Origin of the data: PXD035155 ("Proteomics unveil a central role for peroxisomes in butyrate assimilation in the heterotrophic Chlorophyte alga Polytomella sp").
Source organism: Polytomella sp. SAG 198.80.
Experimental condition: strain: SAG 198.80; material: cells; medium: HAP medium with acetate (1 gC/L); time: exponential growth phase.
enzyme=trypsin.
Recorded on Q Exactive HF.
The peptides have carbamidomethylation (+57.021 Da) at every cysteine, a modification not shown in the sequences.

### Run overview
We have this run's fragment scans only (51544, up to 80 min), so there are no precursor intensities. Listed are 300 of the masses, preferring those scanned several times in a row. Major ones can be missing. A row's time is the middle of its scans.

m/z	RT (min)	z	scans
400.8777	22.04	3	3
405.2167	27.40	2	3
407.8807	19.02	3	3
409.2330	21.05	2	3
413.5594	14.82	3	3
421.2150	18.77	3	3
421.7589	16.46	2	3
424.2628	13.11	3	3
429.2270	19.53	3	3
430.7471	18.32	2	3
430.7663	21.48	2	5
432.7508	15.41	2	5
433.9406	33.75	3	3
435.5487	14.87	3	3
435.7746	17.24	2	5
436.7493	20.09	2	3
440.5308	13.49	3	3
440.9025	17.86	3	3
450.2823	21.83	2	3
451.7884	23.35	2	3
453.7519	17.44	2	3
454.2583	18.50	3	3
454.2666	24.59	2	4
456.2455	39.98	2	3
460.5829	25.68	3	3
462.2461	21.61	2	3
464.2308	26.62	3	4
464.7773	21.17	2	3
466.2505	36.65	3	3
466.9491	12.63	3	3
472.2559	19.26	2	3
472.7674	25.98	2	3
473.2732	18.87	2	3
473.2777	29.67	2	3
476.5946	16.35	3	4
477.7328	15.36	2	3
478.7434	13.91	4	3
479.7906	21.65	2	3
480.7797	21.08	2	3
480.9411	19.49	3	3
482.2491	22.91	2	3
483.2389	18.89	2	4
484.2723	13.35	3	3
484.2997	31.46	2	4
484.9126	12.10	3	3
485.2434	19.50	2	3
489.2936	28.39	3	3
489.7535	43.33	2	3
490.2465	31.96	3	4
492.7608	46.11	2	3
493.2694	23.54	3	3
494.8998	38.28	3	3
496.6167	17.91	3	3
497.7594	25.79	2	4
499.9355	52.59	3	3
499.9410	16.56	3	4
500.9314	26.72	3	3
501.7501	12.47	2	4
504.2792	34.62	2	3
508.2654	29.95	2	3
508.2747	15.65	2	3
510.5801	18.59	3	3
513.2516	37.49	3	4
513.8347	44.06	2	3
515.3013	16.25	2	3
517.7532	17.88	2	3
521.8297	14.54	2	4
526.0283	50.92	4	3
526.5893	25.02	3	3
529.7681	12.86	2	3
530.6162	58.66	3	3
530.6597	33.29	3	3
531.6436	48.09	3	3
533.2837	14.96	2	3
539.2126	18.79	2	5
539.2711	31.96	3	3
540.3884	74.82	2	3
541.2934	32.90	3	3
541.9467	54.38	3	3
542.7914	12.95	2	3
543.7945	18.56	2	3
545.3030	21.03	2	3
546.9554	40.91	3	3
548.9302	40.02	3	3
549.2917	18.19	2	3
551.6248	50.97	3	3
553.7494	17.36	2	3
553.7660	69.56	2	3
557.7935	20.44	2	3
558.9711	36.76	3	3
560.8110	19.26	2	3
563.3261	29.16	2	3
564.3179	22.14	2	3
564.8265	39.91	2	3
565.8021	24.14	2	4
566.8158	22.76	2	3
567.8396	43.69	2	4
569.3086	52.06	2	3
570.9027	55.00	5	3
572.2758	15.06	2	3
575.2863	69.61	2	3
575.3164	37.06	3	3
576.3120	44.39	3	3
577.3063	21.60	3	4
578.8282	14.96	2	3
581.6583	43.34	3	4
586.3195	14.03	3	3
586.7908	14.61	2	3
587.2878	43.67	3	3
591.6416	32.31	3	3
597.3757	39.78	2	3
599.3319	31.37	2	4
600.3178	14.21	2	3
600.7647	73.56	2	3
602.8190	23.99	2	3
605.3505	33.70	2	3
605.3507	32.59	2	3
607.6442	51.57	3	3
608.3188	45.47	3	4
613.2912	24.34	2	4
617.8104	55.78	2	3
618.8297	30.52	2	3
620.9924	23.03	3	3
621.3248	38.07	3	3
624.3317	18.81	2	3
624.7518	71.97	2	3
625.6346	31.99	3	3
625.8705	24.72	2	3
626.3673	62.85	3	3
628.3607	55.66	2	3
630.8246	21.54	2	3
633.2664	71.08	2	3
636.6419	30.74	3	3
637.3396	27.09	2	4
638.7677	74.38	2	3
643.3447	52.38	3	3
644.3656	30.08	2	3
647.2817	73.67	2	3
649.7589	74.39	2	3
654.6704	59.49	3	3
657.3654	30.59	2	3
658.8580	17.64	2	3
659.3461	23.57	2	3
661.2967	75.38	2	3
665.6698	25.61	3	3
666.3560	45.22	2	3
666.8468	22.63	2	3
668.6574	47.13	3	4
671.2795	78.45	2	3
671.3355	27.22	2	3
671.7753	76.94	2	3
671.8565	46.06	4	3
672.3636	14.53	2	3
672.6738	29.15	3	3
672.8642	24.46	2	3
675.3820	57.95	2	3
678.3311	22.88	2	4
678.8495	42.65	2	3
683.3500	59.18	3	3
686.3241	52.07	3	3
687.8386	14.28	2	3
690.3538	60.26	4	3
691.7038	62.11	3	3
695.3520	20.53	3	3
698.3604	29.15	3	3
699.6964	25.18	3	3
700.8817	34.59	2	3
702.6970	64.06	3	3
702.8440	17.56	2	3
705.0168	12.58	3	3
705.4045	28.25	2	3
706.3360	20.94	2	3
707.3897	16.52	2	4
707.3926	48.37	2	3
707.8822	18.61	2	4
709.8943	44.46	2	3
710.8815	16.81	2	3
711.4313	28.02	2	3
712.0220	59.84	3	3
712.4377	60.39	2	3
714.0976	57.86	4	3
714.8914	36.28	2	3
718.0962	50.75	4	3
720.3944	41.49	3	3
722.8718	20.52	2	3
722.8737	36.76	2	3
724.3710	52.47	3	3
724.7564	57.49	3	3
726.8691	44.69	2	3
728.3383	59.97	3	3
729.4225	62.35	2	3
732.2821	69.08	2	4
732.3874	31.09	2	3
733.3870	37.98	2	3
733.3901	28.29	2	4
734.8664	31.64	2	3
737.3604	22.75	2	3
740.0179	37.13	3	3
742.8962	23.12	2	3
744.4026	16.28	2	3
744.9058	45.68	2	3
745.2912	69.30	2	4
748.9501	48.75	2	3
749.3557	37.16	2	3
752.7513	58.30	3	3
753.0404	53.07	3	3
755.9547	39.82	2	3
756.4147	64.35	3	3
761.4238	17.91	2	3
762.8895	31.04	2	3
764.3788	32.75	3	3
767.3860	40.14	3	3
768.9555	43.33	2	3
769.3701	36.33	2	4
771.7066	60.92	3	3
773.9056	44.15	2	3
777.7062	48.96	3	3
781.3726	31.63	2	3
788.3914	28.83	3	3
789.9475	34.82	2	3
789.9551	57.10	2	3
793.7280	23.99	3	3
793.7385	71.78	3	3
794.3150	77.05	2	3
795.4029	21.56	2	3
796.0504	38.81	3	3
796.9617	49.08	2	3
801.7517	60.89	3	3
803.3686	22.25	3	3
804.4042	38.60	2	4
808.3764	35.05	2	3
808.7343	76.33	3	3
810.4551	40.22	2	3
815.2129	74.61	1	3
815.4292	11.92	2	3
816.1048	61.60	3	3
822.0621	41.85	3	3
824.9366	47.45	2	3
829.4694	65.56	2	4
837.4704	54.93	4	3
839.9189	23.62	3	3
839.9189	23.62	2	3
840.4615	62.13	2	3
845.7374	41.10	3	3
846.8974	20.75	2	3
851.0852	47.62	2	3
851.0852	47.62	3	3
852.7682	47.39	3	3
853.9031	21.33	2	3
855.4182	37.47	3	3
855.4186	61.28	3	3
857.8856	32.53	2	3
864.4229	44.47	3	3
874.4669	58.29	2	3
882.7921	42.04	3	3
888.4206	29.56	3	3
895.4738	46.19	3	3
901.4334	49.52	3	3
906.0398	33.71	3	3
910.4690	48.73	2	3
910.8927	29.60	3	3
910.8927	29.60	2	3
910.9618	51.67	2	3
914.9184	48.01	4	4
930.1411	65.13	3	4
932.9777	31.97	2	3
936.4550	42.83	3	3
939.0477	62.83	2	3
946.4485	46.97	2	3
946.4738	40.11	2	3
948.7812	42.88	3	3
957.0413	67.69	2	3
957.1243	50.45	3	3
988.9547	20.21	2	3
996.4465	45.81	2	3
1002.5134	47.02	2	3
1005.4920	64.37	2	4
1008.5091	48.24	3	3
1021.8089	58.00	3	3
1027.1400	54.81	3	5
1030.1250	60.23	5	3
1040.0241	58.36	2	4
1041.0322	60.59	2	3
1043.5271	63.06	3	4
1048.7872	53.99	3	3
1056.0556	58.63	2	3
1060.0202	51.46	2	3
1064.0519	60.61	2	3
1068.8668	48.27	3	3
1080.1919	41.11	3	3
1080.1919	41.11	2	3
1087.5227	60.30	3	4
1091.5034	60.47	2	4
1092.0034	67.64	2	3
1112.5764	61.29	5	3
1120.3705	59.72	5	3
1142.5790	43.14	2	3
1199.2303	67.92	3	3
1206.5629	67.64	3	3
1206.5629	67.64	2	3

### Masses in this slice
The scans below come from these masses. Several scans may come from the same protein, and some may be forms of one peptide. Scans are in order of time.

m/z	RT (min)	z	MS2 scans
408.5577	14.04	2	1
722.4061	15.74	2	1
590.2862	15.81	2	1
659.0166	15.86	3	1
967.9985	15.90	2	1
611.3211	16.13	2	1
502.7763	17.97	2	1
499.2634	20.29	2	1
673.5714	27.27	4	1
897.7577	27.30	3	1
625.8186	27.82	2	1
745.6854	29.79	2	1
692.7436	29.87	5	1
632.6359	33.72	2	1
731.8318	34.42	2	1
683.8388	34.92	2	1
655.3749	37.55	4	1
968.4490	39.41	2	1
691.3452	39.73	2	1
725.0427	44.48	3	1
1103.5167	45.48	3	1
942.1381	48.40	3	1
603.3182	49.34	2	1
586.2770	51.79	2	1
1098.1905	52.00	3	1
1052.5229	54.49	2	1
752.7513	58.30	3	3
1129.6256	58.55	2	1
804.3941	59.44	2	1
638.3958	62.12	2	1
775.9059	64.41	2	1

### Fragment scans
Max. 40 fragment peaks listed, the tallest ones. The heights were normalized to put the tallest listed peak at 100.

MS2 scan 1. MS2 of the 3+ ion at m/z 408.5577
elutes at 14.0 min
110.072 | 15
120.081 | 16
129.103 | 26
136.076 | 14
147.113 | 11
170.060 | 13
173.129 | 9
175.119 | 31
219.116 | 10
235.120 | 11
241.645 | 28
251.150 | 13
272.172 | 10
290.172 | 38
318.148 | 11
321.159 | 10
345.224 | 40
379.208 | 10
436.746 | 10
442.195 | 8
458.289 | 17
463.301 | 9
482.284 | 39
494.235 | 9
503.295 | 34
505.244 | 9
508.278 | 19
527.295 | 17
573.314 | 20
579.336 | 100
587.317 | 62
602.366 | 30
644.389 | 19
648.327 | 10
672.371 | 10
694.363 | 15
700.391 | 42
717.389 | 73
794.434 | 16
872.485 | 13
Assignments:
  579.336 y(5)
  345.224 y(3)
  482.284 y(4)
  290.172 y(5)^2+
  175.119 y(1)
  241.645 y(4)^2+
  694.363 y(6)
  110.072 imm H
  318.148 b(3)
  219.116 a(2)
Peptide matches: {"M[Oxidation]VAIVDPHVAR": 0.99}
Source protein: Glucosidase II subunit alpha (PPAR00522_LOCUS7393, A0A7S0UX36, Polytomella parva)

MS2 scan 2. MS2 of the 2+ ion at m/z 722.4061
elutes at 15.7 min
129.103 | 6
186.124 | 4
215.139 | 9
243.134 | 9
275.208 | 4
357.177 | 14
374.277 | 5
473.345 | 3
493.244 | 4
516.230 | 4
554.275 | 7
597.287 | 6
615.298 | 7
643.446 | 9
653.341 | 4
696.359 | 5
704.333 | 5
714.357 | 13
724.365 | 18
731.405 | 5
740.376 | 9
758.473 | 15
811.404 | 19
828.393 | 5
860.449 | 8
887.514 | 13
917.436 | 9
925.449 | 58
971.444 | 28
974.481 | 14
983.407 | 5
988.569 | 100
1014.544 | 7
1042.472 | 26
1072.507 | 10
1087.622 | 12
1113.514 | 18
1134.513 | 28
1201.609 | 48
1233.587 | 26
Assignments:
  988.569 y(9)
  758.473 y(7)
  357.177 b(3)
  887.514 y(8)
  643.446 y(6)
  243.134 b(2)
  215.139 a(2)
  129.103 y(1)-H2O
  374.277 y(3)
  275.208 y(2)
  473.345 y(4)
Peptide matches: {"LENVTEDGLVVKK": 0.99}
Source protein: peptidylprolyl isomerase (PPAR00522_LOCUS7762, A0A7S0UYM0, Polytomella parva)

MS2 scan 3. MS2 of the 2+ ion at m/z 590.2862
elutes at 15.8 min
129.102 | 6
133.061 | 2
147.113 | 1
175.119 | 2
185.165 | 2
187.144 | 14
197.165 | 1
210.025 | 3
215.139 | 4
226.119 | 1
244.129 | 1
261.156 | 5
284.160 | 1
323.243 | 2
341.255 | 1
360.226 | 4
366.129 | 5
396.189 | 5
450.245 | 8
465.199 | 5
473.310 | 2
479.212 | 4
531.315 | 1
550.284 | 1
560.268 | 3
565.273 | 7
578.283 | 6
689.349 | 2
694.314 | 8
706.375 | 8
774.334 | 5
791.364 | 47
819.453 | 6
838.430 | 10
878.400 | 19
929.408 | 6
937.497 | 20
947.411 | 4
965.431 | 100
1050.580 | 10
Assignments:
  965.431 y(8)
  791.364 y(6)
  878.400 y(7)
  187.144 a(2)
  450.245 y(3)
  694.314 y(5)
  565.273 y(4)
  396.189 y(6)^2+
  215.139 b(2)
  175.119 y(1)
  284.160 b(3)-H2O
Peptide matches: {"TLSSPEDQFR": 0.99}
Source protein: peptidylprolyl isomerase (PPAR00522_LOCUS7762, A0A7S0UYM0, Polytomella parva)
Probable co-eluting peptide: KLVSYDIVNK (2+), giving y(1) 147.113, y(2) 261.156, b(3) 341.255, y(3) 360.226, y(4) 473.310, b(6) 706.375, y(7) 838.430, y(8) 937.497, y(9) 1050.580

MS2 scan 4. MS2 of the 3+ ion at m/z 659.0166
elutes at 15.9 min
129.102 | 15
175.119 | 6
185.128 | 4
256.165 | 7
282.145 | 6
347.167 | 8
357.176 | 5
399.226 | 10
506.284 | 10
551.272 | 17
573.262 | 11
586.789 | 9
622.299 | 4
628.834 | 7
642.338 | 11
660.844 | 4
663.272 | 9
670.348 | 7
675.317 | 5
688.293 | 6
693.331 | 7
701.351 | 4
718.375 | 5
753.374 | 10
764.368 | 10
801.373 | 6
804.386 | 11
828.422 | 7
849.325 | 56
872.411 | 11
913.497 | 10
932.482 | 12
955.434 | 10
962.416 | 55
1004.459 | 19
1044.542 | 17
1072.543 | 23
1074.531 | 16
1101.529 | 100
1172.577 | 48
Assignments:
  1101.529 y(11)
  1172.577 y(12)
  551.272 y(11)^2+
  129.102 y(1)-H2O
  872.411 y(8)-H2O
  753.374 y(7)
  506.284 b(10)-NH3^2+
  399.226 int PTTV
  586.789 y(12)^2+
Peptide matches: {"YKPTTVIAPGGHSSVAFDK": 0.60}
Source protein: SAC domain-containing protein (PPAR00522_LOCUS1288, A0A7S0URE1, Polytomella parva), if the peptide is right

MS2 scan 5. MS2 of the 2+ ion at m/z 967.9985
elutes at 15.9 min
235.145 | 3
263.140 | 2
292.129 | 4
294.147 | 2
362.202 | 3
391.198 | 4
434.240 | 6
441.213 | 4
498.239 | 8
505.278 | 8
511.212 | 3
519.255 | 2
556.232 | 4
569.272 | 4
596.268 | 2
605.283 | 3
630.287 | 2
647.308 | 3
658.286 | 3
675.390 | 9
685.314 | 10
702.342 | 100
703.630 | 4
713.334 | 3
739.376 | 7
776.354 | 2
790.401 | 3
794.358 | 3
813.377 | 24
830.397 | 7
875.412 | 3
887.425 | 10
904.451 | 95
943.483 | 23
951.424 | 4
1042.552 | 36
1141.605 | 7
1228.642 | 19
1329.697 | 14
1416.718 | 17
Assignments:
  702.342 y(6)
  1042.552 y(9)
  813.377 y(7)-NH3
  943.483 y(8)
  1228.642 y(11)
  1416.718 y(13)
  1329.697 y(12)
  685.314 y(6)-NH3
  1141.605 y(10)
  830.397 y(7)
  556.232 int PNETN
  391.198 b(3)
  292.129 int YQ
  235.145 a(2)
  875.412 b(8)-H2O
  605.283 y(5)
  794.358 b(7)
  362.202 y(3)
  776.354 b(7)-H2O
  263.140 b(2)
  519.255 b(4)
Peptide matches: {"VYQQSTSVVLQPNETNK": 0.99}
Source protein: SAC domain-containing protein (PPAR00522_LOCUS1288, A0A7S0URE1, Polytomella parva)

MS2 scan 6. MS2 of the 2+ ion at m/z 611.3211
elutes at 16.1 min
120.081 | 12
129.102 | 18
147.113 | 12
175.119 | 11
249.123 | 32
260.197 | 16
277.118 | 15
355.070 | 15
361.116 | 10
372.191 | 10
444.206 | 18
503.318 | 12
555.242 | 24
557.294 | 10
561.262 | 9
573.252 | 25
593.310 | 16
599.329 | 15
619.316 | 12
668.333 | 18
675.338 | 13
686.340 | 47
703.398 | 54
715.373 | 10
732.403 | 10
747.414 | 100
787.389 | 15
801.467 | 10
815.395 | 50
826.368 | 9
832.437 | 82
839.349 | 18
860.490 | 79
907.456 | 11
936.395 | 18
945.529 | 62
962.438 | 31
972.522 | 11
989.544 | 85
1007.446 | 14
Assignments:
  832.437 y(7)
  945.529 y(8)
  703.398 y(6)
  249.123 a(2)
  962.438 b(8)
  129.102 y(1)-H2O
  444.206 int AEKD
  260.197 y(2)
  277.118 b(2)
  503.318 y(4)
  120.081 imm F
  147.113 y(1)
  372.191 b(3)-H2O
Peptide matches: {"EFLEAEKDIK": 0.99}
Source protein: peptidylprolyl isomerase (PPAR00522_LOCUS7762, A0A7S0UYM0, Polytomella parva)

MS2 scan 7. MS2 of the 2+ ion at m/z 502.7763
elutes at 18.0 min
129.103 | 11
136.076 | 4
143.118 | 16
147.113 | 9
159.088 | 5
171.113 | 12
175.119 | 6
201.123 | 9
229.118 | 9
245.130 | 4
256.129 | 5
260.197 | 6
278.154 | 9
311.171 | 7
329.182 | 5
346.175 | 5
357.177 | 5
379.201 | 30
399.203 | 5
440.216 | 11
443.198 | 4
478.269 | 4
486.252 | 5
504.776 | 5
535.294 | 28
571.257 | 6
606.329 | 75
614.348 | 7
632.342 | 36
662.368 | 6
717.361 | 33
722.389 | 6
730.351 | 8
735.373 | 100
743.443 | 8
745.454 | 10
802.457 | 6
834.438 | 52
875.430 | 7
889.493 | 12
Assignments:
  735.373 y(7)
  606.329 y(6)
  834.438 y(8)
  717.361 y(7)-H2O
  379.201 y(3)
  535.294 y(5)
  143.118 a(2)
  171.113 b(2)
  129.103 y(1)-H2O
  147.113 y(1)
  201.123 int VT
  278.154 y(2)
  229.118 int VE
  329.182 int AGVT
  357.177 int VEAG
  478.269 y(4)
Peptide matches: {"GLVEAGVTMK": 0.99}
Source protein: peptidylprolyl isomerase (PPAR00522_LOCUS7762, A0A7S0UYM0, Polytomella parva)

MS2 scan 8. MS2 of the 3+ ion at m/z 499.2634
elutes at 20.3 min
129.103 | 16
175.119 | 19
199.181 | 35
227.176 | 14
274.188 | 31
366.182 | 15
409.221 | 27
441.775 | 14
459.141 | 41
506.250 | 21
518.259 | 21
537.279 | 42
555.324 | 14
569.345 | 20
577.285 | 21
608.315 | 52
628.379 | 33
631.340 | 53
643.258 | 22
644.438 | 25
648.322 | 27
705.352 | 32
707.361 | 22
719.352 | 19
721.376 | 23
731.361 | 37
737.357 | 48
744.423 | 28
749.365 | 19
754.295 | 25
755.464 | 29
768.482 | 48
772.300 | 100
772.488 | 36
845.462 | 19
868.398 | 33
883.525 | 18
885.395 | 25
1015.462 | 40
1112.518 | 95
Assignments:
  1112.518 y(9)
  608.315 y(5)
  737.357 y(6)
  537.279 y(4)
  1015.462 y(8)
  628.379 b(6)
  868.398 y(7)
  409.221 y(3)
  719.352 y(6)-H2O
  175.119 y(1)
Peptide matches: {"ALAKPFMEAQAYR": 0.99}
Source protein: SAC domain-containing protein (PPAR00522_LOCUS1288, A0A7S0URE1, Polytomella parva)

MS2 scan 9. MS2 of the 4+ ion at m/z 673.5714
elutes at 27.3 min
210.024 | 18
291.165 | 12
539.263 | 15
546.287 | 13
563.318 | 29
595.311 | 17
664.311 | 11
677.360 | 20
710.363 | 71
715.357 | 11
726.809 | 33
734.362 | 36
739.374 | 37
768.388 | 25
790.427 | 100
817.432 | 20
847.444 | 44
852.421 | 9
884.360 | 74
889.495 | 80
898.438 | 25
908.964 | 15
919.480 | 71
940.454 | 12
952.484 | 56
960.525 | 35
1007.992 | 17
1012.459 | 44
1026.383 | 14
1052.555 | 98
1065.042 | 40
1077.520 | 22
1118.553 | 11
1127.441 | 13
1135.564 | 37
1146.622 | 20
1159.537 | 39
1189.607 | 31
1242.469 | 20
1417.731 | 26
Assignments:
  790.427 y(8)
  1052.555 y(10)
  889.495 y(9)
  710.363 y(20)^3+
  952.484 y(18)^2+
  1065.042 y(20)^2+
  739.374 y(21)^3+
  1189.607 y(11)
  1417.731 y(13)
  595.311 y(11)^2+
  908.964 y(17)^2+
  291.165 y(3)
Peptide matches: {"GSSDESPQSGDKVEVHYVGTLLDGSK": 0.90}
Source protein: peptidylprolyl isomerase (PPAR00522_LOCUS7762, A0A7S0UYM0, Polytomella parva)
Probable co-eluting peptide: SLSVILSTPTGSGK (2+), giving y(6) 546.287, y(8) 734.362, y(9) 847.444, y(10) 960.525

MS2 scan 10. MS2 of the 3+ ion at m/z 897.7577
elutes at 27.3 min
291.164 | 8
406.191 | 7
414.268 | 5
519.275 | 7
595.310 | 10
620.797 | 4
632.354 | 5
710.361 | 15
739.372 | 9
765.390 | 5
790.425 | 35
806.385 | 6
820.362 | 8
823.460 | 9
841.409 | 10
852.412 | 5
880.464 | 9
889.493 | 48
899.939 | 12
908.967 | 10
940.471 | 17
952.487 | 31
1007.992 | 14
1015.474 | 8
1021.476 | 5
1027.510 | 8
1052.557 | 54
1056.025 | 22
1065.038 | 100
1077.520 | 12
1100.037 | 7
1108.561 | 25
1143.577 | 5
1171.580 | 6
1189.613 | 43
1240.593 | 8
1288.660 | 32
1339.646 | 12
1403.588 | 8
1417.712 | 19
The same neutral mass as scan 9, at another charge and at about the same time. Recurring here: that scan's y(9), y(10), y(11), y(11)^2+, y(13), y(17)^2+, y(18)^2+ and y(20)^2+.
Assignments:
  1065.038 y(20)^2+
  1052.557 y(10)
  889.493 y(9)
  1189.613 y(11)
  790.425 y(8)
  952.487 y(18)^2+
  1108.561 y(21)^2+
  1417.712 y(13)
  1007.992 y(19)-NH3^2+
  595.310 y(11)^2+
  908.967 y(17)^2+
  880.464 y(16)^2+
  291.164 y(3)
  1403.588 b(14)
  820.362 b(16)^2+
  1100.037 y(21)-NH3^2+
  519.275 y(5)
  406.191 y(4)
  632.354 y(6)
Peptide matches: {"GSSDESPQSGDKVEVHYVGTLLDGSK": 0.99}
Source protein: peptidylprolyl isomerase (PPAR00522_LOCUS7762, A0A7S0UYM0, Polytomella parva)

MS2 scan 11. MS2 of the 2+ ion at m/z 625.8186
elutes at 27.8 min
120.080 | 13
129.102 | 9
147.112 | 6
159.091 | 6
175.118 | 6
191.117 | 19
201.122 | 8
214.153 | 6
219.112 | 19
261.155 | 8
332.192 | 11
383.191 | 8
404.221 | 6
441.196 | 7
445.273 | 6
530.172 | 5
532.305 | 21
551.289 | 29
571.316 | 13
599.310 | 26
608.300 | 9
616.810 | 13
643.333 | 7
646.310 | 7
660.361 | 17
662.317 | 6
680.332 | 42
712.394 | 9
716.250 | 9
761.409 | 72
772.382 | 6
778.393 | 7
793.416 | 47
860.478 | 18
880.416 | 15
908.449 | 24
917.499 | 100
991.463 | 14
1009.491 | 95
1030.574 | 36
Assignments:
  1009.491 y(9)
  793.416 y(7)
  680.332 y(6)
  551.289 y(5)
  908.449 y(8)
  616.810 prec-H2O^2+
  120.080 imm F
  441.196 b(4)-NH3
  404.221 y(4)
  175.118 y(1)
  214.153 a(2)
  662.317 y(6)-H2O
Peptide matches: {"QLTDLEFGTAR": 0.99}
Source protein: SAC domain-containing protein (PPAR00522_LOCUS1288, A0A7S0URE1, Polytomella parva)

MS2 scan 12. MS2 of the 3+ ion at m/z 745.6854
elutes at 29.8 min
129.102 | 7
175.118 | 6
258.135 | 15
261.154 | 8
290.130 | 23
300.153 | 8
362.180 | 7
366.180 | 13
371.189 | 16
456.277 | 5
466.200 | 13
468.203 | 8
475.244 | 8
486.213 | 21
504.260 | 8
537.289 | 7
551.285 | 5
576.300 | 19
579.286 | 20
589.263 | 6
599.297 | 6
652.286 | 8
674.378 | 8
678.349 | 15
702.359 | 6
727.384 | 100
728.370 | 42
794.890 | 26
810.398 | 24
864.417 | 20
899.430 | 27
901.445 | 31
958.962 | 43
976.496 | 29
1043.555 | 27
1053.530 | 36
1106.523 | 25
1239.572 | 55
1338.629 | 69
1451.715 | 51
Assignments:
  1338.629 y(12)
  1239.572 y(11)
  1451.715 y(13)
  958.962 y(18)^2+
  1053.530 y(9)
  901.445 y(17)^2+
  794.890 y(14)^2+
  810.398 y(7)
  290.130 a(2)
  576.300 y(5)
  475.244 y(4)
  362.180 y(6)^2+
  129.102 y(1)-H2O
Peptide matches: {"MWDAAAHLVADDKSFTAEQK isolated at M+1": 0.99}
Source protein: peptidylprolyl isomerase (PPAR00522_LOCUS7762, A0A7S0UYM0, Polytomella parva)

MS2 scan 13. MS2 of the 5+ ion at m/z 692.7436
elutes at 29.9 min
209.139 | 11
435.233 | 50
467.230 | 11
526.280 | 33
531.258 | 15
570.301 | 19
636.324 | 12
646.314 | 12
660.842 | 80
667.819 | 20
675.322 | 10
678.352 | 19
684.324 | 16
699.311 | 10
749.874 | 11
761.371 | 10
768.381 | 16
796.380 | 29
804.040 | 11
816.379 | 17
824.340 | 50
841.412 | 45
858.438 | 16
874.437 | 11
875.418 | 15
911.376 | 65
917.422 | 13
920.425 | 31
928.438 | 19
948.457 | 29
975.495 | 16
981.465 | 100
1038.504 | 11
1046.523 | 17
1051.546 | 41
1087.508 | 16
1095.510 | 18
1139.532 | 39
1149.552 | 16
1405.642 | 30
Assignments:
  981.465 y(16)^2+
  435.233 y(3)
  841.412 y(6)
  1051.546 y(8)
  526.280 y(8)^2+
  796.380 b(7)
  570.301 b(5)
  678.352 y(5)
  816.379 y(13)-NH3^2+
  1149.552 y(9)-NH3
  531.258 b(10)^2+
  875.418 y(14)^2+
  636.324 b(12)^2+
  209.139 a(2)
  467.230 b(8)^2+
Peptide matches: {"HVYGIPEHAGPLNLPDTNRPDDPLYKDPYR": 0.90}
Source protein: Glucosidase II subunit alpha (PPAR00522_LOCUS7393, A0A7S0UX36, Polytomella parva)

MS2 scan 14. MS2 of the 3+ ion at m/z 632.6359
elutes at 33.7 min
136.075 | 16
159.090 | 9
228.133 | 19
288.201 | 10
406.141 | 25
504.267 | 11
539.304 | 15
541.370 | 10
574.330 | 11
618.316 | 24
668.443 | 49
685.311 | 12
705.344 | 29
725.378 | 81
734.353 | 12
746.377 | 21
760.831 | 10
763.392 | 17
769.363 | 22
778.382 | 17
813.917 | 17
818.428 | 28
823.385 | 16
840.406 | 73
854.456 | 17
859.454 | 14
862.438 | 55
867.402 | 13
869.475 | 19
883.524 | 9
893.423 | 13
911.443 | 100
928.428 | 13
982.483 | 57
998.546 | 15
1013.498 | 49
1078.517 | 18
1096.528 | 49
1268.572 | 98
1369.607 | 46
Assignments:
  911.443 y(7)
  1268.572 y(11)
  725.378 y(5)
  840.406 y(6)
  982.483 y(8)
  1096.528 y(9)
  1369.607 y(12)
  228.133 b(3)
  1078.517 y(9)-H2O
  823.385 y(6)-NH3
  539.304 y(4)
  893.423 y(7)-H2O
  685.311 y(12)^2+
  288.201 y(2)
  159.090 imm W
Peptide matches: {"VGAIWTGDNAADWNHLR": 0.99}
Source protein: Glucosidase II subunit alpha (PPAR00522_LOCUS7393, A0A7S0UX36, Polytomella parva)

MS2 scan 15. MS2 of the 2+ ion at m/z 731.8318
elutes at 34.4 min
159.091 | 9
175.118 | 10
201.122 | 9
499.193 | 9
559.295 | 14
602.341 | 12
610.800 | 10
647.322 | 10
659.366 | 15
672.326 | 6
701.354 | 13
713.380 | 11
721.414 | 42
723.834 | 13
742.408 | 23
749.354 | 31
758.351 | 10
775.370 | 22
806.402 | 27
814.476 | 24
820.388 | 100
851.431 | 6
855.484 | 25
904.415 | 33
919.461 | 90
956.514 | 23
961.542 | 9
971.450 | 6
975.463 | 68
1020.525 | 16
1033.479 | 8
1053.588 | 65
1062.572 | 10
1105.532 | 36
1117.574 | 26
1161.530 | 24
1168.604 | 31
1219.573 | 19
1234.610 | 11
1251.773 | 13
Assignments:
  975.463 y(8)
  904.415 y(7)
  1161.530 y(9)
  775.370 y(6)
  175.118 y(1)
  647.322 y(5)
  758.351 y(6)-NH3
  159.091 imm W
Peptide matches: {"DWWAEQFSTHR": 0.99}
Source protein: Glucosidase II subunit alpha (PPAR00522_LOCUS7393, A0A7S0UX36, Polytomella parva)

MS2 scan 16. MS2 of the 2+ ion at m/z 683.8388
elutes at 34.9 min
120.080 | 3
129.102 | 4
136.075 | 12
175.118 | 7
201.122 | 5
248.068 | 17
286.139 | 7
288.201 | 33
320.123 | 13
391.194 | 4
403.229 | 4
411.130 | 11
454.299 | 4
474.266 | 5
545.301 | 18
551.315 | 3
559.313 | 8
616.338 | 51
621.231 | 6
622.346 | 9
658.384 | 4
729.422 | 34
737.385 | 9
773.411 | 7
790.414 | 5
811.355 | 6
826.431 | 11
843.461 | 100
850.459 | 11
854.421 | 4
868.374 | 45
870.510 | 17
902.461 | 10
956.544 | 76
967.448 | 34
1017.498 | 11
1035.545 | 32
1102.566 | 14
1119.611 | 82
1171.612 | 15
Assignments:
  843.461 y(8)
  1119.611 y(10)
  956.544 y(9)
  616.338 y(6)
  729.422 y(7)
  288.201 y(2)
  545.301 y(5)
  248.068 b(2)
  136.075 imm Y
  411.130 b(3)
  826.431 y(8)-NH3
  175.118 y(1)
  621.231 b(5)-NH3
  474.266 y(4)
  403.229 y(3)
  391.194 int YLN
Peptide matches: {"SCYLNLAAADLR": 0.99}
Source protein: peptidylprolyl isomerase (PPAR00522_LOCUS7762, A0A7S0UYM0, Polytomella parva)

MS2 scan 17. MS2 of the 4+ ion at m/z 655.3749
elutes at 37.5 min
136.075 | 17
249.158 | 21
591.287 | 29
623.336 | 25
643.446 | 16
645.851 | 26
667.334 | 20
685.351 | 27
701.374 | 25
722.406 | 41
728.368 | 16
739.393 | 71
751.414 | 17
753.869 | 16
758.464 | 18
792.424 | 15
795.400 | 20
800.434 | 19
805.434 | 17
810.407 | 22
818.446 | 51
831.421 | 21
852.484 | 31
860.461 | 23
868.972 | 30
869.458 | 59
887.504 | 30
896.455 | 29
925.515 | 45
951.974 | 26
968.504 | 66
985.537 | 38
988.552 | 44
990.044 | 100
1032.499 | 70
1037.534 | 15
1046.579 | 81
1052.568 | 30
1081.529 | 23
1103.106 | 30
Relative to scan 2, the neutral mass is about 1174.67 Da heavier. Shared peaks include that scan's y(6), y(7), y(8) and y(9).
Assignments:
  990.044 y(17)^2+
  1046.579 y(18)^2+
  925.515 y(16)^2+
  988.552 y(9)
  722.406 y(13)^2+
  887.504 y(8)
  1103.106 y(19)^2+
  868.972 y(15)^2+
  860.461 y(15)-NH3^2+
  800.434 y(14)^2+
  758.464 y(7)
  751.414 b(7)-H2O
  643.446 y(6)
Peptide matches: {"IQATLLEIHRLENVTEDGLVVKK": 0.90}
Source protein: peptidylprolyl isomerase (PPAR00522_LOCUS7762, A0A7S0UYM0, Polytomella parva)

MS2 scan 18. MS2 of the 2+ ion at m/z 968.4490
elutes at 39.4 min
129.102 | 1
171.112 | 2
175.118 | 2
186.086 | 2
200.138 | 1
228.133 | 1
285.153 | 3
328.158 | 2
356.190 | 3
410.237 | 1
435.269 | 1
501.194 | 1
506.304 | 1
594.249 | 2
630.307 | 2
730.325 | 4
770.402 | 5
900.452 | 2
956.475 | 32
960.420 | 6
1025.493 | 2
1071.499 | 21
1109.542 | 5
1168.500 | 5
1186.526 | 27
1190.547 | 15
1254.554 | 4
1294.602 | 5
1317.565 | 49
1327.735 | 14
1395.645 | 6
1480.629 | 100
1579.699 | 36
Assignments:
  1480.629 y(12)
  1317.565 y(11)
  1579.699 y(13)
  956.475 y(8)
  1186.526 y(10)
  1071.499 y(9)
  285.153 int VGQ
  356.190 b(4)
  171.112 b(2)
  186.086 int GQ
  175.118 y(1)
  435.269 y(3)
  228.133 b(3)
  200.138 a(3)
  506.304 y(4)
Peptide matches: {"AVGQVYMDDGETYAFIR isolated at M+1": 0.99}
Source protein: Glucosidase II subunit alpha (PPAR00522_LOCUS7393, A0A7S0UX36, Polytomella parva)

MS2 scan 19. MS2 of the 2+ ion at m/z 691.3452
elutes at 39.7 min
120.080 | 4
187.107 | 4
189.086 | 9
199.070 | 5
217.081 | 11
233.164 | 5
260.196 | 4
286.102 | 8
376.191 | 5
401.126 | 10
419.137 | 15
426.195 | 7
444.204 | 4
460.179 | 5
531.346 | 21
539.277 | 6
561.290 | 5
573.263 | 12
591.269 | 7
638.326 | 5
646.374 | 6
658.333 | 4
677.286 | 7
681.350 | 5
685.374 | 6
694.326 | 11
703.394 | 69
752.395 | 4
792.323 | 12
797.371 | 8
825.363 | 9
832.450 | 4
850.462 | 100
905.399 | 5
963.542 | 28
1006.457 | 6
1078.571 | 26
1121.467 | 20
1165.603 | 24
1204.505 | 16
Assignments:
  850.462 y(8)
  703.394 y(7)
  963.542 y(9)
  1078.571 y(10)
  1165.603 y(11)
  531.346 y(5)
  419.137 b(4)
  217.081 b(2)
  401.126 b(4)-H2O
  189.086 a(2)
  286.102 b(3)-H2O
  646.374 y(6)
  199.070 b(2)-H2O
  832.450 y(8)-H2O
  260.196 y(2)
  120.080 imm F
Peptide matches: {"DTSDLFGDGTLIK": 0.99}
Source protein: peptidylprolyl isomerase (PPAR00522_LOCUS7762, A0A7S0UYM0, Polytomella parva)

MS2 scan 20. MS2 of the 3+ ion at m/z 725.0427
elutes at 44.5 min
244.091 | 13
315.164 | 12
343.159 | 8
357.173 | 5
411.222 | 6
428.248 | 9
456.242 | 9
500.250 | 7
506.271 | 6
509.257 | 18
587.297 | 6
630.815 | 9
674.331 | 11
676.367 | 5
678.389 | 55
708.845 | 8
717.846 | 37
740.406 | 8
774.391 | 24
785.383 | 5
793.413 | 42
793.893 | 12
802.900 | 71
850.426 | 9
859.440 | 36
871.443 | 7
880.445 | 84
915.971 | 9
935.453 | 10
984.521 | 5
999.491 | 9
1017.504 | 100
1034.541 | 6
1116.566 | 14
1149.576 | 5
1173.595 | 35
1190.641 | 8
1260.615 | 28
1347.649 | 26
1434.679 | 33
Assignments: none made
Peptide matches: unidentified

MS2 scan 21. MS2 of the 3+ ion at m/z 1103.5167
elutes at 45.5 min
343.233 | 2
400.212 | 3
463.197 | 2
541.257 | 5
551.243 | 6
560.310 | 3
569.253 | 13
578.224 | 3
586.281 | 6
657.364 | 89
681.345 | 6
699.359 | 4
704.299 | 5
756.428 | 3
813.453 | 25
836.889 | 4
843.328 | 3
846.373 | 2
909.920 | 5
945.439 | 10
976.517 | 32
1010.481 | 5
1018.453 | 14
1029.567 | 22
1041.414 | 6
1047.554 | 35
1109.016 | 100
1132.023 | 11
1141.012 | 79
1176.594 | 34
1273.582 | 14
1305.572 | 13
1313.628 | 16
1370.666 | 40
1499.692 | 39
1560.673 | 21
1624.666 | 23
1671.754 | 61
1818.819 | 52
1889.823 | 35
Assignments:
  1109.016 y(22)-CH4SO^2+
  657.364 y(7)
  1141.012 y(22)^2+
  1671.754 y(17)
  1818.819 y(18)
  1370.666 y(14)
  1499.692 y(15)
  1047.554 y(11)
  1176.594 y(12)
  976.517 y(10)
  813.453 y(9)
  569.253 b(6)-NH3
  1305.572 y(25)^2+
  1132.023 y(22)-H2O^2+
  945.439 y(19)^2+
  681.345 b(7)-H2O
  586.281 b(6)
  909.920 y(18)^2+
  699.359 b(7)
  756.428 y(8)
  560.310 y(6)
  463.197 int PM[Oxidation]FA
Peptide matches: {"IGETANITLDPM[Oxidation]FAFGDEGHEAYGVPGGASIR": 0.90}
Source protein: peptidylprolyl isomerase (PPAR00522_LOCUS7762, A0A7S0UYM0, Polytomella parva)

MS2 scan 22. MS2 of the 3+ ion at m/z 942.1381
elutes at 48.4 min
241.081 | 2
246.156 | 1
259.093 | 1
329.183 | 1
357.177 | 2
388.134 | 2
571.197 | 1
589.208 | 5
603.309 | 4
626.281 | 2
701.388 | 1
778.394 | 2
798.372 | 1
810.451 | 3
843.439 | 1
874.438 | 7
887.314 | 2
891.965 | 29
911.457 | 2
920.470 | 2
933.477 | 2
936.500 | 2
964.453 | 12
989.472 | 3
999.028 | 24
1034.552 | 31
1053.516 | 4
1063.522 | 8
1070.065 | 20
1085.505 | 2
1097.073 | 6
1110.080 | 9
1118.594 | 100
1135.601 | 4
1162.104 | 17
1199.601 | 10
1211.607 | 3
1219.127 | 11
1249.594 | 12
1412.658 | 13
Assignments:
  1118.594 y(20)^2+
  1034.552 y(18)^2+
  891.965 y(15)^2+
  999.028 y(17)^2+
  1070.065 y(19)^2+
  1162.104 y(21)^2+
  1219.127 y(22)^2+
  1199.601 y(10)-H2O
  1110.080 y(20)-NH3^2+
  874.438 y(7)
  589.208 b(5)
  1053.516 y(9)-NH3
  603.309 y(5)
  933.477 y(16)-H2O^2+
  241.081 b(2)-H2O
  388.134 b(3)
  571.197 b(5)-H2O
  246.156 y(2)
  843.439 y(14)^2+
  259.093 b(2)
Peptide matches: {"[Acetyl]-SEENSPAAITPFHLAFPVRDVEEAR": 0.99}
Source protein: VOC domain-containing protein (PPAR00522_LOCUS1553, A0A7S0UNN6, Polytomella parva)

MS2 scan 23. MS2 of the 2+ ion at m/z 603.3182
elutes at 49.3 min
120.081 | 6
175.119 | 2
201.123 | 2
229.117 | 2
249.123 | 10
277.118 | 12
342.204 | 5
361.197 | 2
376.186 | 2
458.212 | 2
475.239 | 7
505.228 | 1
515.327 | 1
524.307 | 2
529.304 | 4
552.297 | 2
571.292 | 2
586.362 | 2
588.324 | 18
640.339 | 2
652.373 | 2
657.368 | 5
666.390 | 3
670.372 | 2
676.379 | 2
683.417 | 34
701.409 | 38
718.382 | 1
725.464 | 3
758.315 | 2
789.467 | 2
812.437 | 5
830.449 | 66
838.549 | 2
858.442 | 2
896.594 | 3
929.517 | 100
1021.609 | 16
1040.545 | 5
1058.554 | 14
Assignments:
  929.517 y(7)
  830.449 y(6)
  701.409 y(5)
  588.324 y(4)
  1058.554 y(8)
  277.118 b(2)
  249.123 a(2)
  475.239 y(3)
  120.081 imm F
  342.204 int VEL
  1040.545 y(8)-H2O
  812.437 y(6)-H2O
  175.119 y(1)
  458.212 y(3)-NH3
  229.117 int EV
  201.123 int EV-CO
  376.186 b(3)
  361.197 y(2)
  571.292 y(4)-NH3
  505.228 b(4)
Peptide matches: {"FEVELLNWR": 0.99}
Source protein: peptidylprolyl isomerase (PPAR00522_LOCUS7762, A0A7S0UYM0, Polytomella parva)

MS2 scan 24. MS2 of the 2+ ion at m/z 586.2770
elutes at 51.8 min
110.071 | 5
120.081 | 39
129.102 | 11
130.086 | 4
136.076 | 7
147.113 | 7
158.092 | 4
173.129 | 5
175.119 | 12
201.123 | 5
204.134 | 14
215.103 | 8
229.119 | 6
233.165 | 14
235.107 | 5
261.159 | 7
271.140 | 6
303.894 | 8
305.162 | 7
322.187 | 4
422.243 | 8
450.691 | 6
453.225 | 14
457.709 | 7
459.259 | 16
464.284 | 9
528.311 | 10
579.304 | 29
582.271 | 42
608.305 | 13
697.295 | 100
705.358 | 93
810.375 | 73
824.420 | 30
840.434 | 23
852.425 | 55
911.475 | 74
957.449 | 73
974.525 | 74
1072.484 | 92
Assignments:
  697.295 y(5)
  1072.484 y(8)
  957.449 y(7)
  810.375 y(6)
  582.271 y(4)
  120.081 imm F
  233.165 int FI-CO
  453.225 y(3)
  175.119 y(1)
  215.103 b(2)
  305.162 y(2)-NH3
  261.159 int FI
  229.119 int ID
  201.123 int ID-CO
  322.187 y(2)
  158.092 y(1)-NH3
Peptide matches: {"VDFIDEMFR": 0.99}
Source protein: Methyltransferase domain-containing protein (PPAR00522_LOCUS2088, A0A7S0UQU3, Polytomella parva)

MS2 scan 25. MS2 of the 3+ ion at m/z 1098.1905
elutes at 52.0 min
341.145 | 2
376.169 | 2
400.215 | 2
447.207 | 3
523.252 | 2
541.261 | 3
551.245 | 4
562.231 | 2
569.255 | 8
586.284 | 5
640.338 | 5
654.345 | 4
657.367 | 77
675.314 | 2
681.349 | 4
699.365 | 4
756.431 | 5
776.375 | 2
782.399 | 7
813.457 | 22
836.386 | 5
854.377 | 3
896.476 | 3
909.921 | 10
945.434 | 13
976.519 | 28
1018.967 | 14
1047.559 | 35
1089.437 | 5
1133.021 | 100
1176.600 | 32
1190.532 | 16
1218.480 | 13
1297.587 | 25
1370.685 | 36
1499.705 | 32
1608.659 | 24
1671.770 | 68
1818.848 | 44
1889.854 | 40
Against scan 21, this peptide measures about 15.98 Da lighter. Recurring here: scan 21's y(11), y(12), y(14), y(15), y(17), y(18), y(18)^2+ and y(19)^2+. Moved by the same mass, divided by the ion's charge: that scan's y(22)^2+ to 1133.021, y(25)^2+ to 1297.587.
Assignments:
  1133.021 y(22)^2+
  657.367 y(7)
  1671.770 y(17)
  1818.848 y(18)
  1889.854 y(19)
  1370.685 y(14)
  1047.559 y(11)
  1499.705 y(15)
  1176.600 y(12)
  976.519 y(10)
  1297.587 y(25)^2+
  813.457 y(9)
  1190.532 y(23)^2+
  1018.967 y(20)^2+
  945.434 y(19)^2+
  909.921 y(18)^2+
  569.255 b(6)-NH3
  782.399 b(8)-H2O
  586.284 b(6)
  640.338 y(7)-NH3
  756.431 y(8)
  836.386 y(17)^2+
  699.365 b(7)
  681.349 b(7)-H2O
  447.207 int PMFA
  896.476 b(9)-NH3
  376.169 int PMF
  400.215 int TANI
Peptide matches: {"IGETANITLDPMFAFGDEGHEAYGVPGGASIR": 0.99}
Source protein: peptidylprolyl isomerase (PPAR00522_LOCUS7762, A0A7S0UYM0, Polytomella parva)

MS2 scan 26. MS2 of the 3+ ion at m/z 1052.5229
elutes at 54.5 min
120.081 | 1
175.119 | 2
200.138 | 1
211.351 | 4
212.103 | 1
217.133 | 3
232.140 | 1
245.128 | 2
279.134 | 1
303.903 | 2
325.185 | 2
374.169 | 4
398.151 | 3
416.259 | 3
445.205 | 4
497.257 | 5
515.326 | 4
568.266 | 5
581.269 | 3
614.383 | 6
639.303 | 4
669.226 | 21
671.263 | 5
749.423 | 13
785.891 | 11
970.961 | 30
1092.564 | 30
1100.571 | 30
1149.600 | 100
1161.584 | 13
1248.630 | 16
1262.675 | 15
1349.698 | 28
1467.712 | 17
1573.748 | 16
Assignments:
  1149.600 y(11)
  1092.564 y(10)
  1349.698 y(13)
  1262.675 y(12)
  749.423 y(6)
  671.263 b(8)-NH3
  515.326 y(4)
  416.259 y(3)
  175.119 y(1)
  120.081 imm F
Peptide matches: {"GADSSGNVANFAETEQILSIGGSQASFVQIR isolated at M+2": 0.75, "GADSSGN[Deamidated]VANFAETEQILSIGGSQASFVQIR isolated at M+1": 0.05, "GADSSGNVAN[Deamidated]FAETEQILSIGGSQASFVQIR isolated at M+1": 0.05}
The extra dalton could be deamidation or an isotope peak.
Source protein: SAC domain-containing protein (PPAR00522_LOCUS1288, A0A7S0URE1, Polytomella parva)

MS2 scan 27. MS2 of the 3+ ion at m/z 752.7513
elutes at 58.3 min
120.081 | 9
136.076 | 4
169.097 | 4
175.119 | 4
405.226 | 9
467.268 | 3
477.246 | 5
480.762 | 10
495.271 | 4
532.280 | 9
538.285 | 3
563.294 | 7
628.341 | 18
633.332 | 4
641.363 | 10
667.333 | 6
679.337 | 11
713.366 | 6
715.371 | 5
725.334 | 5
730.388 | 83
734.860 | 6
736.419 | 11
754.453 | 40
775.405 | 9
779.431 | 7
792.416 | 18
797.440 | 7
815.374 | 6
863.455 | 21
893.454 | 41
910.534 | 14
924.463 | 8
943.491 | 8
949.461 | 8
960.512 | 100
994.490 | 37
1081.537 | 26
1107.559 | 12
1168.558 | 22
Assignments:
  960.512 y(8)
  730.388 y(13)^2+
  863.455 y(7)
  792.416 y(6)
  910.534 b(10)
  1107.559 y(9)
  679.337 y(5)
  480.762 y(8)^2+
  120.081 imm F
  532.280 y(4)-H2O
  775.405 y(6)-NH3
  943.491 y(8)-NH3
  779.431 b(9)-H2O
  797.440 b(9)
  667.333 int PAIEQQ
  169.097 int PA
Peptide matches: {"LGLLQAGGSLPAAFPAIEQQFK": 0.90}
Source protein: SAC domain-containing protein (PPAR00522_LOCUS1288, A0A7S0URE1, Polytomella parva)

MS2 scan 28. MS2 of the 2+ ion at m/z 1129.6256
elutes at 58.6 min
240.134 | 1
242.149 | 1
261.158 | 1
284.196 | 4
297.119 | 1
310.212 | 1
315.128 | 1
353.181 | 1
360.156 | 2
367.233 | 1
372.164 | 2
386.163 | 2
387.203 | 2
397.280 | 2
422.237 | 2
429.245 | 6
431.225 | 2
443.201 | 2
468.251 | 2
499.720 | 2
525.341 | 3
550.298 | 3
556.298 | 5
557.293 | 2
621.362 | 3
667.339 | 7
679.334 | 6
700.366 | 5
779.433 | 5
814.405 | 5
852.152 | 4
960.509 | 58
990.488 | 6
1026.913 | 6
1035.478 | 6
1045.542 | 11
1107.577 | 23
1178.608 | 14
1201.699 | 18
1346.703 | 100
Assignments:
  1346.703 y(12)
  960.509 y(8)
  1107.577 y(9)
  1178.608 y(10)
  667.339 int PAIEQQ
  429.245 int FPAI
  679.334 y(5)
  779.433 b(9)-H2O
  284.196 b(3)
  525.341 b(5)
  550.298 y(4)
  397.280 b(4)
  422.237 y(3)
  387.203 int PAAF
  386.163 int EQQ
  242.149 int LQ
  240.134 int PAA
Peptide matches: {"LGLLQAGGSLPAAFPAIEQQFK isolated at M+2": 0.90}
Source protein: SAC domain-containing protein (PPAR00522_LOCUS1288, A0A7S0URE1, Polytomella parva)

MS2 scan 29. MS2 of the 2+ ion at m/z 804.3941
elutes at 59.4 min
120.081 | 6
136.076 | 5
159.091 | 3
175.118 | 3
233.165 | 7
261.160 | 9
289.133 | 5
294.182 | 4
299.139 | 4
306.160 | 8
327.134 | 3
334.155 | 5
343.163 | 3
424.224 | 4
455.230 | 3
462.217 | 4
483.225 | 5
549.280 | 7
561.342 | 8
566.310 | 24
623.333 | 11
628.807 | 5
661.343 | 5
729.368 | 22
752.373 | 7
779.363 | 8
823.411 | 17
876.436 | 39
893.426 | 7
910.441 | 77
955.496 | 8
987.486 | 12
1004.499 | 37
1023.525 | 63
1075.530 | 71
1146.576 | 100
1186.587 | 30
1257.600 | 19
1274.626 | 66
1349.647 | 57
Assignments:
  1146.576 y(9)
  1075.530 y(8)
  1274.626 y(10)
  876.436 y(6)
  1004.499 y(7)
  566.310 y(4)
  729.368 y(5)
  1257.600 y(10)-NH3
  987.486 y(7)-NH3
  306.160 a(2)
  549.280 y(4)-NH3
  120.081 imm F
  136.076 imm Y
  334.155 b(2)
  462.217 b(3)
  159.091 imm W
  175.118 y(1)
Peptide matches: {"WFQAAQFYPFFR": 0.99}
Source protein: Glucosidase II subunit alpha (PPAR00522_LOCUS7393, A0A7S0UX36, Polytomella parva)

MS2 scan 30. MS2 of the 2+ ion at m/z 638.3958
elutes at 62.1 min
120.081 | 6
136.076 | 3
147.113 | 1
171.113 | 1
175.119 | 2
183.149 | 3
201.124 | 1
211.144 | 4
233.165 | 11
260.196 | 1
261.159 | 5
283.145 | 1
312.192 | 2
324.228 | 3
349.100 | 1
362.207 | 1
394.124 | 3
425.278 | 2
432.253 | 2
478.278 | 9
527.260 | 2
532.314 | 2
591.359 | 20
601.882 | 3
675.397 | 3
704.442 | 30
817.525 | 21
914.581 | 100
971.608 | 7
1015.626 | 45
Assignments:
  914.581 y(8)
  1015.626 y(9)
  704.442 y(6)
  817.525 y(7)
  591.359 y(5)
  233.165 a(2)
  478.278 y(4)
  120.081 imm F
  261.159 b(2)
  211.144 int PL
  183.149 int PL-CO
  324.228 int PLI
  175.119 y(1)
  312.192 int ITP
  362.207 b(3)
  171.113 int LG
Peptide matches: {"FITPLILGFVR": 0.99}
Source protein: SAC domain-containing protein (PPAR00522_LOCUS1288, A0A7S0URE1, Polytomella parva)

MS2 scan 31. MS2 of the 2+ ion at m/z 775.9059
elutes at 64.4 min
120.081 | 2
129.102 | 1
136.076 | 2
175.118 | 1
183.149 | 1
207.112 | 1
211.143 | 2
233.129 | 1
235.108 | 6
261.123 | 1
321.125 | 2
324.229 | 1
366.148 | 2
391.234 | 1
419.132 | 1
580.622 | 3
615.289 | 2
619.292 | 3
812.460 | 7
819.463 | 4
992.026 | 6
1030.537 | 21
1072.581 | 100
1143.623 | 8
Assignments:
  1072.581 y(8)
  812.460 y(6)
  235.108 b(2)
  366.148 b(3)
  120.081 imm F
  136.076 imm Y
  211.143 int LP
  175.118 y(1)
  183.149 int LP-CO
  207.112 a(2)
  233.129 int PY-CO
  261.123 int PY
Peptide matches: {"YAMLPYLYTLFR": 0.80}
Source protein: Glucosidase II subunit alpha (PPAR00522_LOCUS7393, A0A7S0UX36, Polytomella parva), if the peptide is right

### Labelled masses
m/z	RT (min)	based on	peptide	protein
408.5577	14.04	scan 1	M[Oxidation]VAIVDPHVAR	Glucosidase II subunit alpha (A0A7S0UX36)
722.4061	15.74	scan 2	LENVTEDGLVVKK	peptidylprolyl isomerase (A0A7S0UYM0)
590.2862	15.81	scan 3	TLSSPEDQFR	peptidylprolyl isomerase (A0A7S0UYM0)
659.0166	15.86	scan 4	YKPTTVIAPGGHSSVAFDK (uncertain)	SAC domain-containing protein (A0A7S0URE1), if the peptide is right
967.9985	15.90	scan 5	VYQQSTSVVLQPNETNK	SAC domain-containing protein (A0A7S0URE1)
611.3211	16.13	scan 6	EFLEAEKDIK	peptidylprolyl isomerase (A0A7S0UYM0)
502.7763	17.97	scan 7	GLVEAGVTMK	peptidylprolyl isomerase (A0A7S0UYM0)
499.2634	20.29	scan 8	ALAKPFMEAQAYR	SAC domain-containing protein (A0A7S0URE1)
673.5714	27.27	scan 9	GSSDESPQSGDKVEVHYVGTLLDGSK	peptidylprolyl isomerase (A0A7S0UYM0)
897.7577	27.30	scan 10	GSSDESPQSGDKVEVHYVGTLLDGSK	peptidylprolyl isomerase (A0A7S0UYM0)
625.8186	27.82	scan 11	QLTDLEFGTAR	SAC domain-containing protein (A0A7S0URE1)
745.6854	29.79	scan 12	MWDAAAHLVADDKSFTAEQK isolated at M+1	peptidylprolyl isomerase (A0A7S0UYM0)
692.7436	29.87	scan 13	HVYGIPEHAGPLNLPDTNRPDDPLYKDPYR	Glucosidase II subunit alpha (A0A7S0UX36)
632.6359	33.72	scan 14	VGAIWTGDNAADWNHLR	Glucosidase II subunit alpha (A0A7S0UX36)
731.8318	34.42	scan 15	DWWAEQFSTHR	Glucosidase II subunit alpha (A0A7S0UX36)
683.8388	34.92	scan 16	SCYLNLAAADLR	peptidylprolyl isomerase (A0A7S0UYM0)
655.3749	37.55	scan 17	IQATLLEIHRLENVTEDGLVVKK	peptidylprolyl isomerase (A0A7S0UYM0)
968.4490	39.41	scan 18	AVGQVYMDDGETYAFIR isolated at M+1	Glucosidase II subunit alpha (A0A7S0UX36)
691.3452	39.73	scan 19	DTSDLFGDGTLIK	peptidylprolyl isomerase (A0A7S0UYM0)
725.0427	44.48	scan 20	unknown	-
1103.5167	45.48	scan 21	IGETANITLDPM[Oxidation]FAFGDEGHEAYGVPGGASIR	peptidylprolyl isomerase (A0A7S0UYM0)
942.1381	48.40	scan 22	[Acetyl]-SEENSPAAITPFHLAFPVRDVEEAR	VOC domain-containing protein (A0A7S0UNN6)
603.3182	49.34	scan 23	FEVELLNWR	peptidylprolyl isomerase (A0A7S0UYM0)
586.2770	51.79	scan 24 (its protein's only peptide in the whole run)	VDFIDEMFR	Methyltransferase domain-containing protein (A0A7S0UQU3) (rests on one peptide)
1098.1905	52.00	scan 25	IGETANITLDPMFAFGDEGHEAYGVPGGASIR	peptidylprolyl isomerase (A0A7S0UYM0)
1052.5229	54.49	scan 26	GADSSGNVANFAETEQILSIGGSQASFVQIR isolated at M+2 (uncertain)	SAC domain-containing protein (A0A7S0URE1)
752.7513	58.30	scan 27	LGLLQAGGSLPAAFPAIEQQFK	SAC domain-containing protein (A0A7S0URE1)
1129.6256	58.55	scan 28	LGLLQAGGSLPAAFPAIEQQFK isolated at M+2	SAC domain-containing protein (A0A7S0URE1)
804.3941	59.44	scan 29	WFQAAQFYPFFR	Glucosidase II subunit alpha (A0A7S0UX36)
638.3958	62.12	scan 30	FITPLILGFVR	SAC domain-containing protein (A0A7S0URE1)
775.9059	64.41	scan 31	YAMLPYLYTLFR (uncertain)	Glucosidase II subunit alpha (A0A7S0UX36), if the peptide is right

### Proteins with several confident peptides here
- Scans 1, 13, 14, 15, 18 and 29: 6 peptides of Glucosidase II subunit alpha (PPAR00522_LOCUS7393, A0A7S0UX36, Polytomella parva). These scans cover residues 214-243, 410-420, 466-476, 581-597, 633-644 and 815-831 of its 1057 residues. Scan 31 may belong here too.
- Scans 2, 3, 6, 7, 9, 10, 12, 16, 17, 19, 21, 23 and 25: 11 peptides of peptidylprolyl isomerase (PPAR00522_LOCUS7762, A0A7S0UYM0, Polytomella parva). These scans cover residues 52-77, 141-162, 219-293, 431-450, 459-470 and 507-516 of its 555 residues.
- Scans 5, 8, 11, 26, 27, 28 and 30: 6 peptides of SAC domain-containing protein (PPAR00522_LOCUS1288, A0A7S0URE1, Polytomella parva). These scans cover residues 9-25, 168-202, 228-258 and 417-438 of its 666 residues. Scan 4 may belong here too.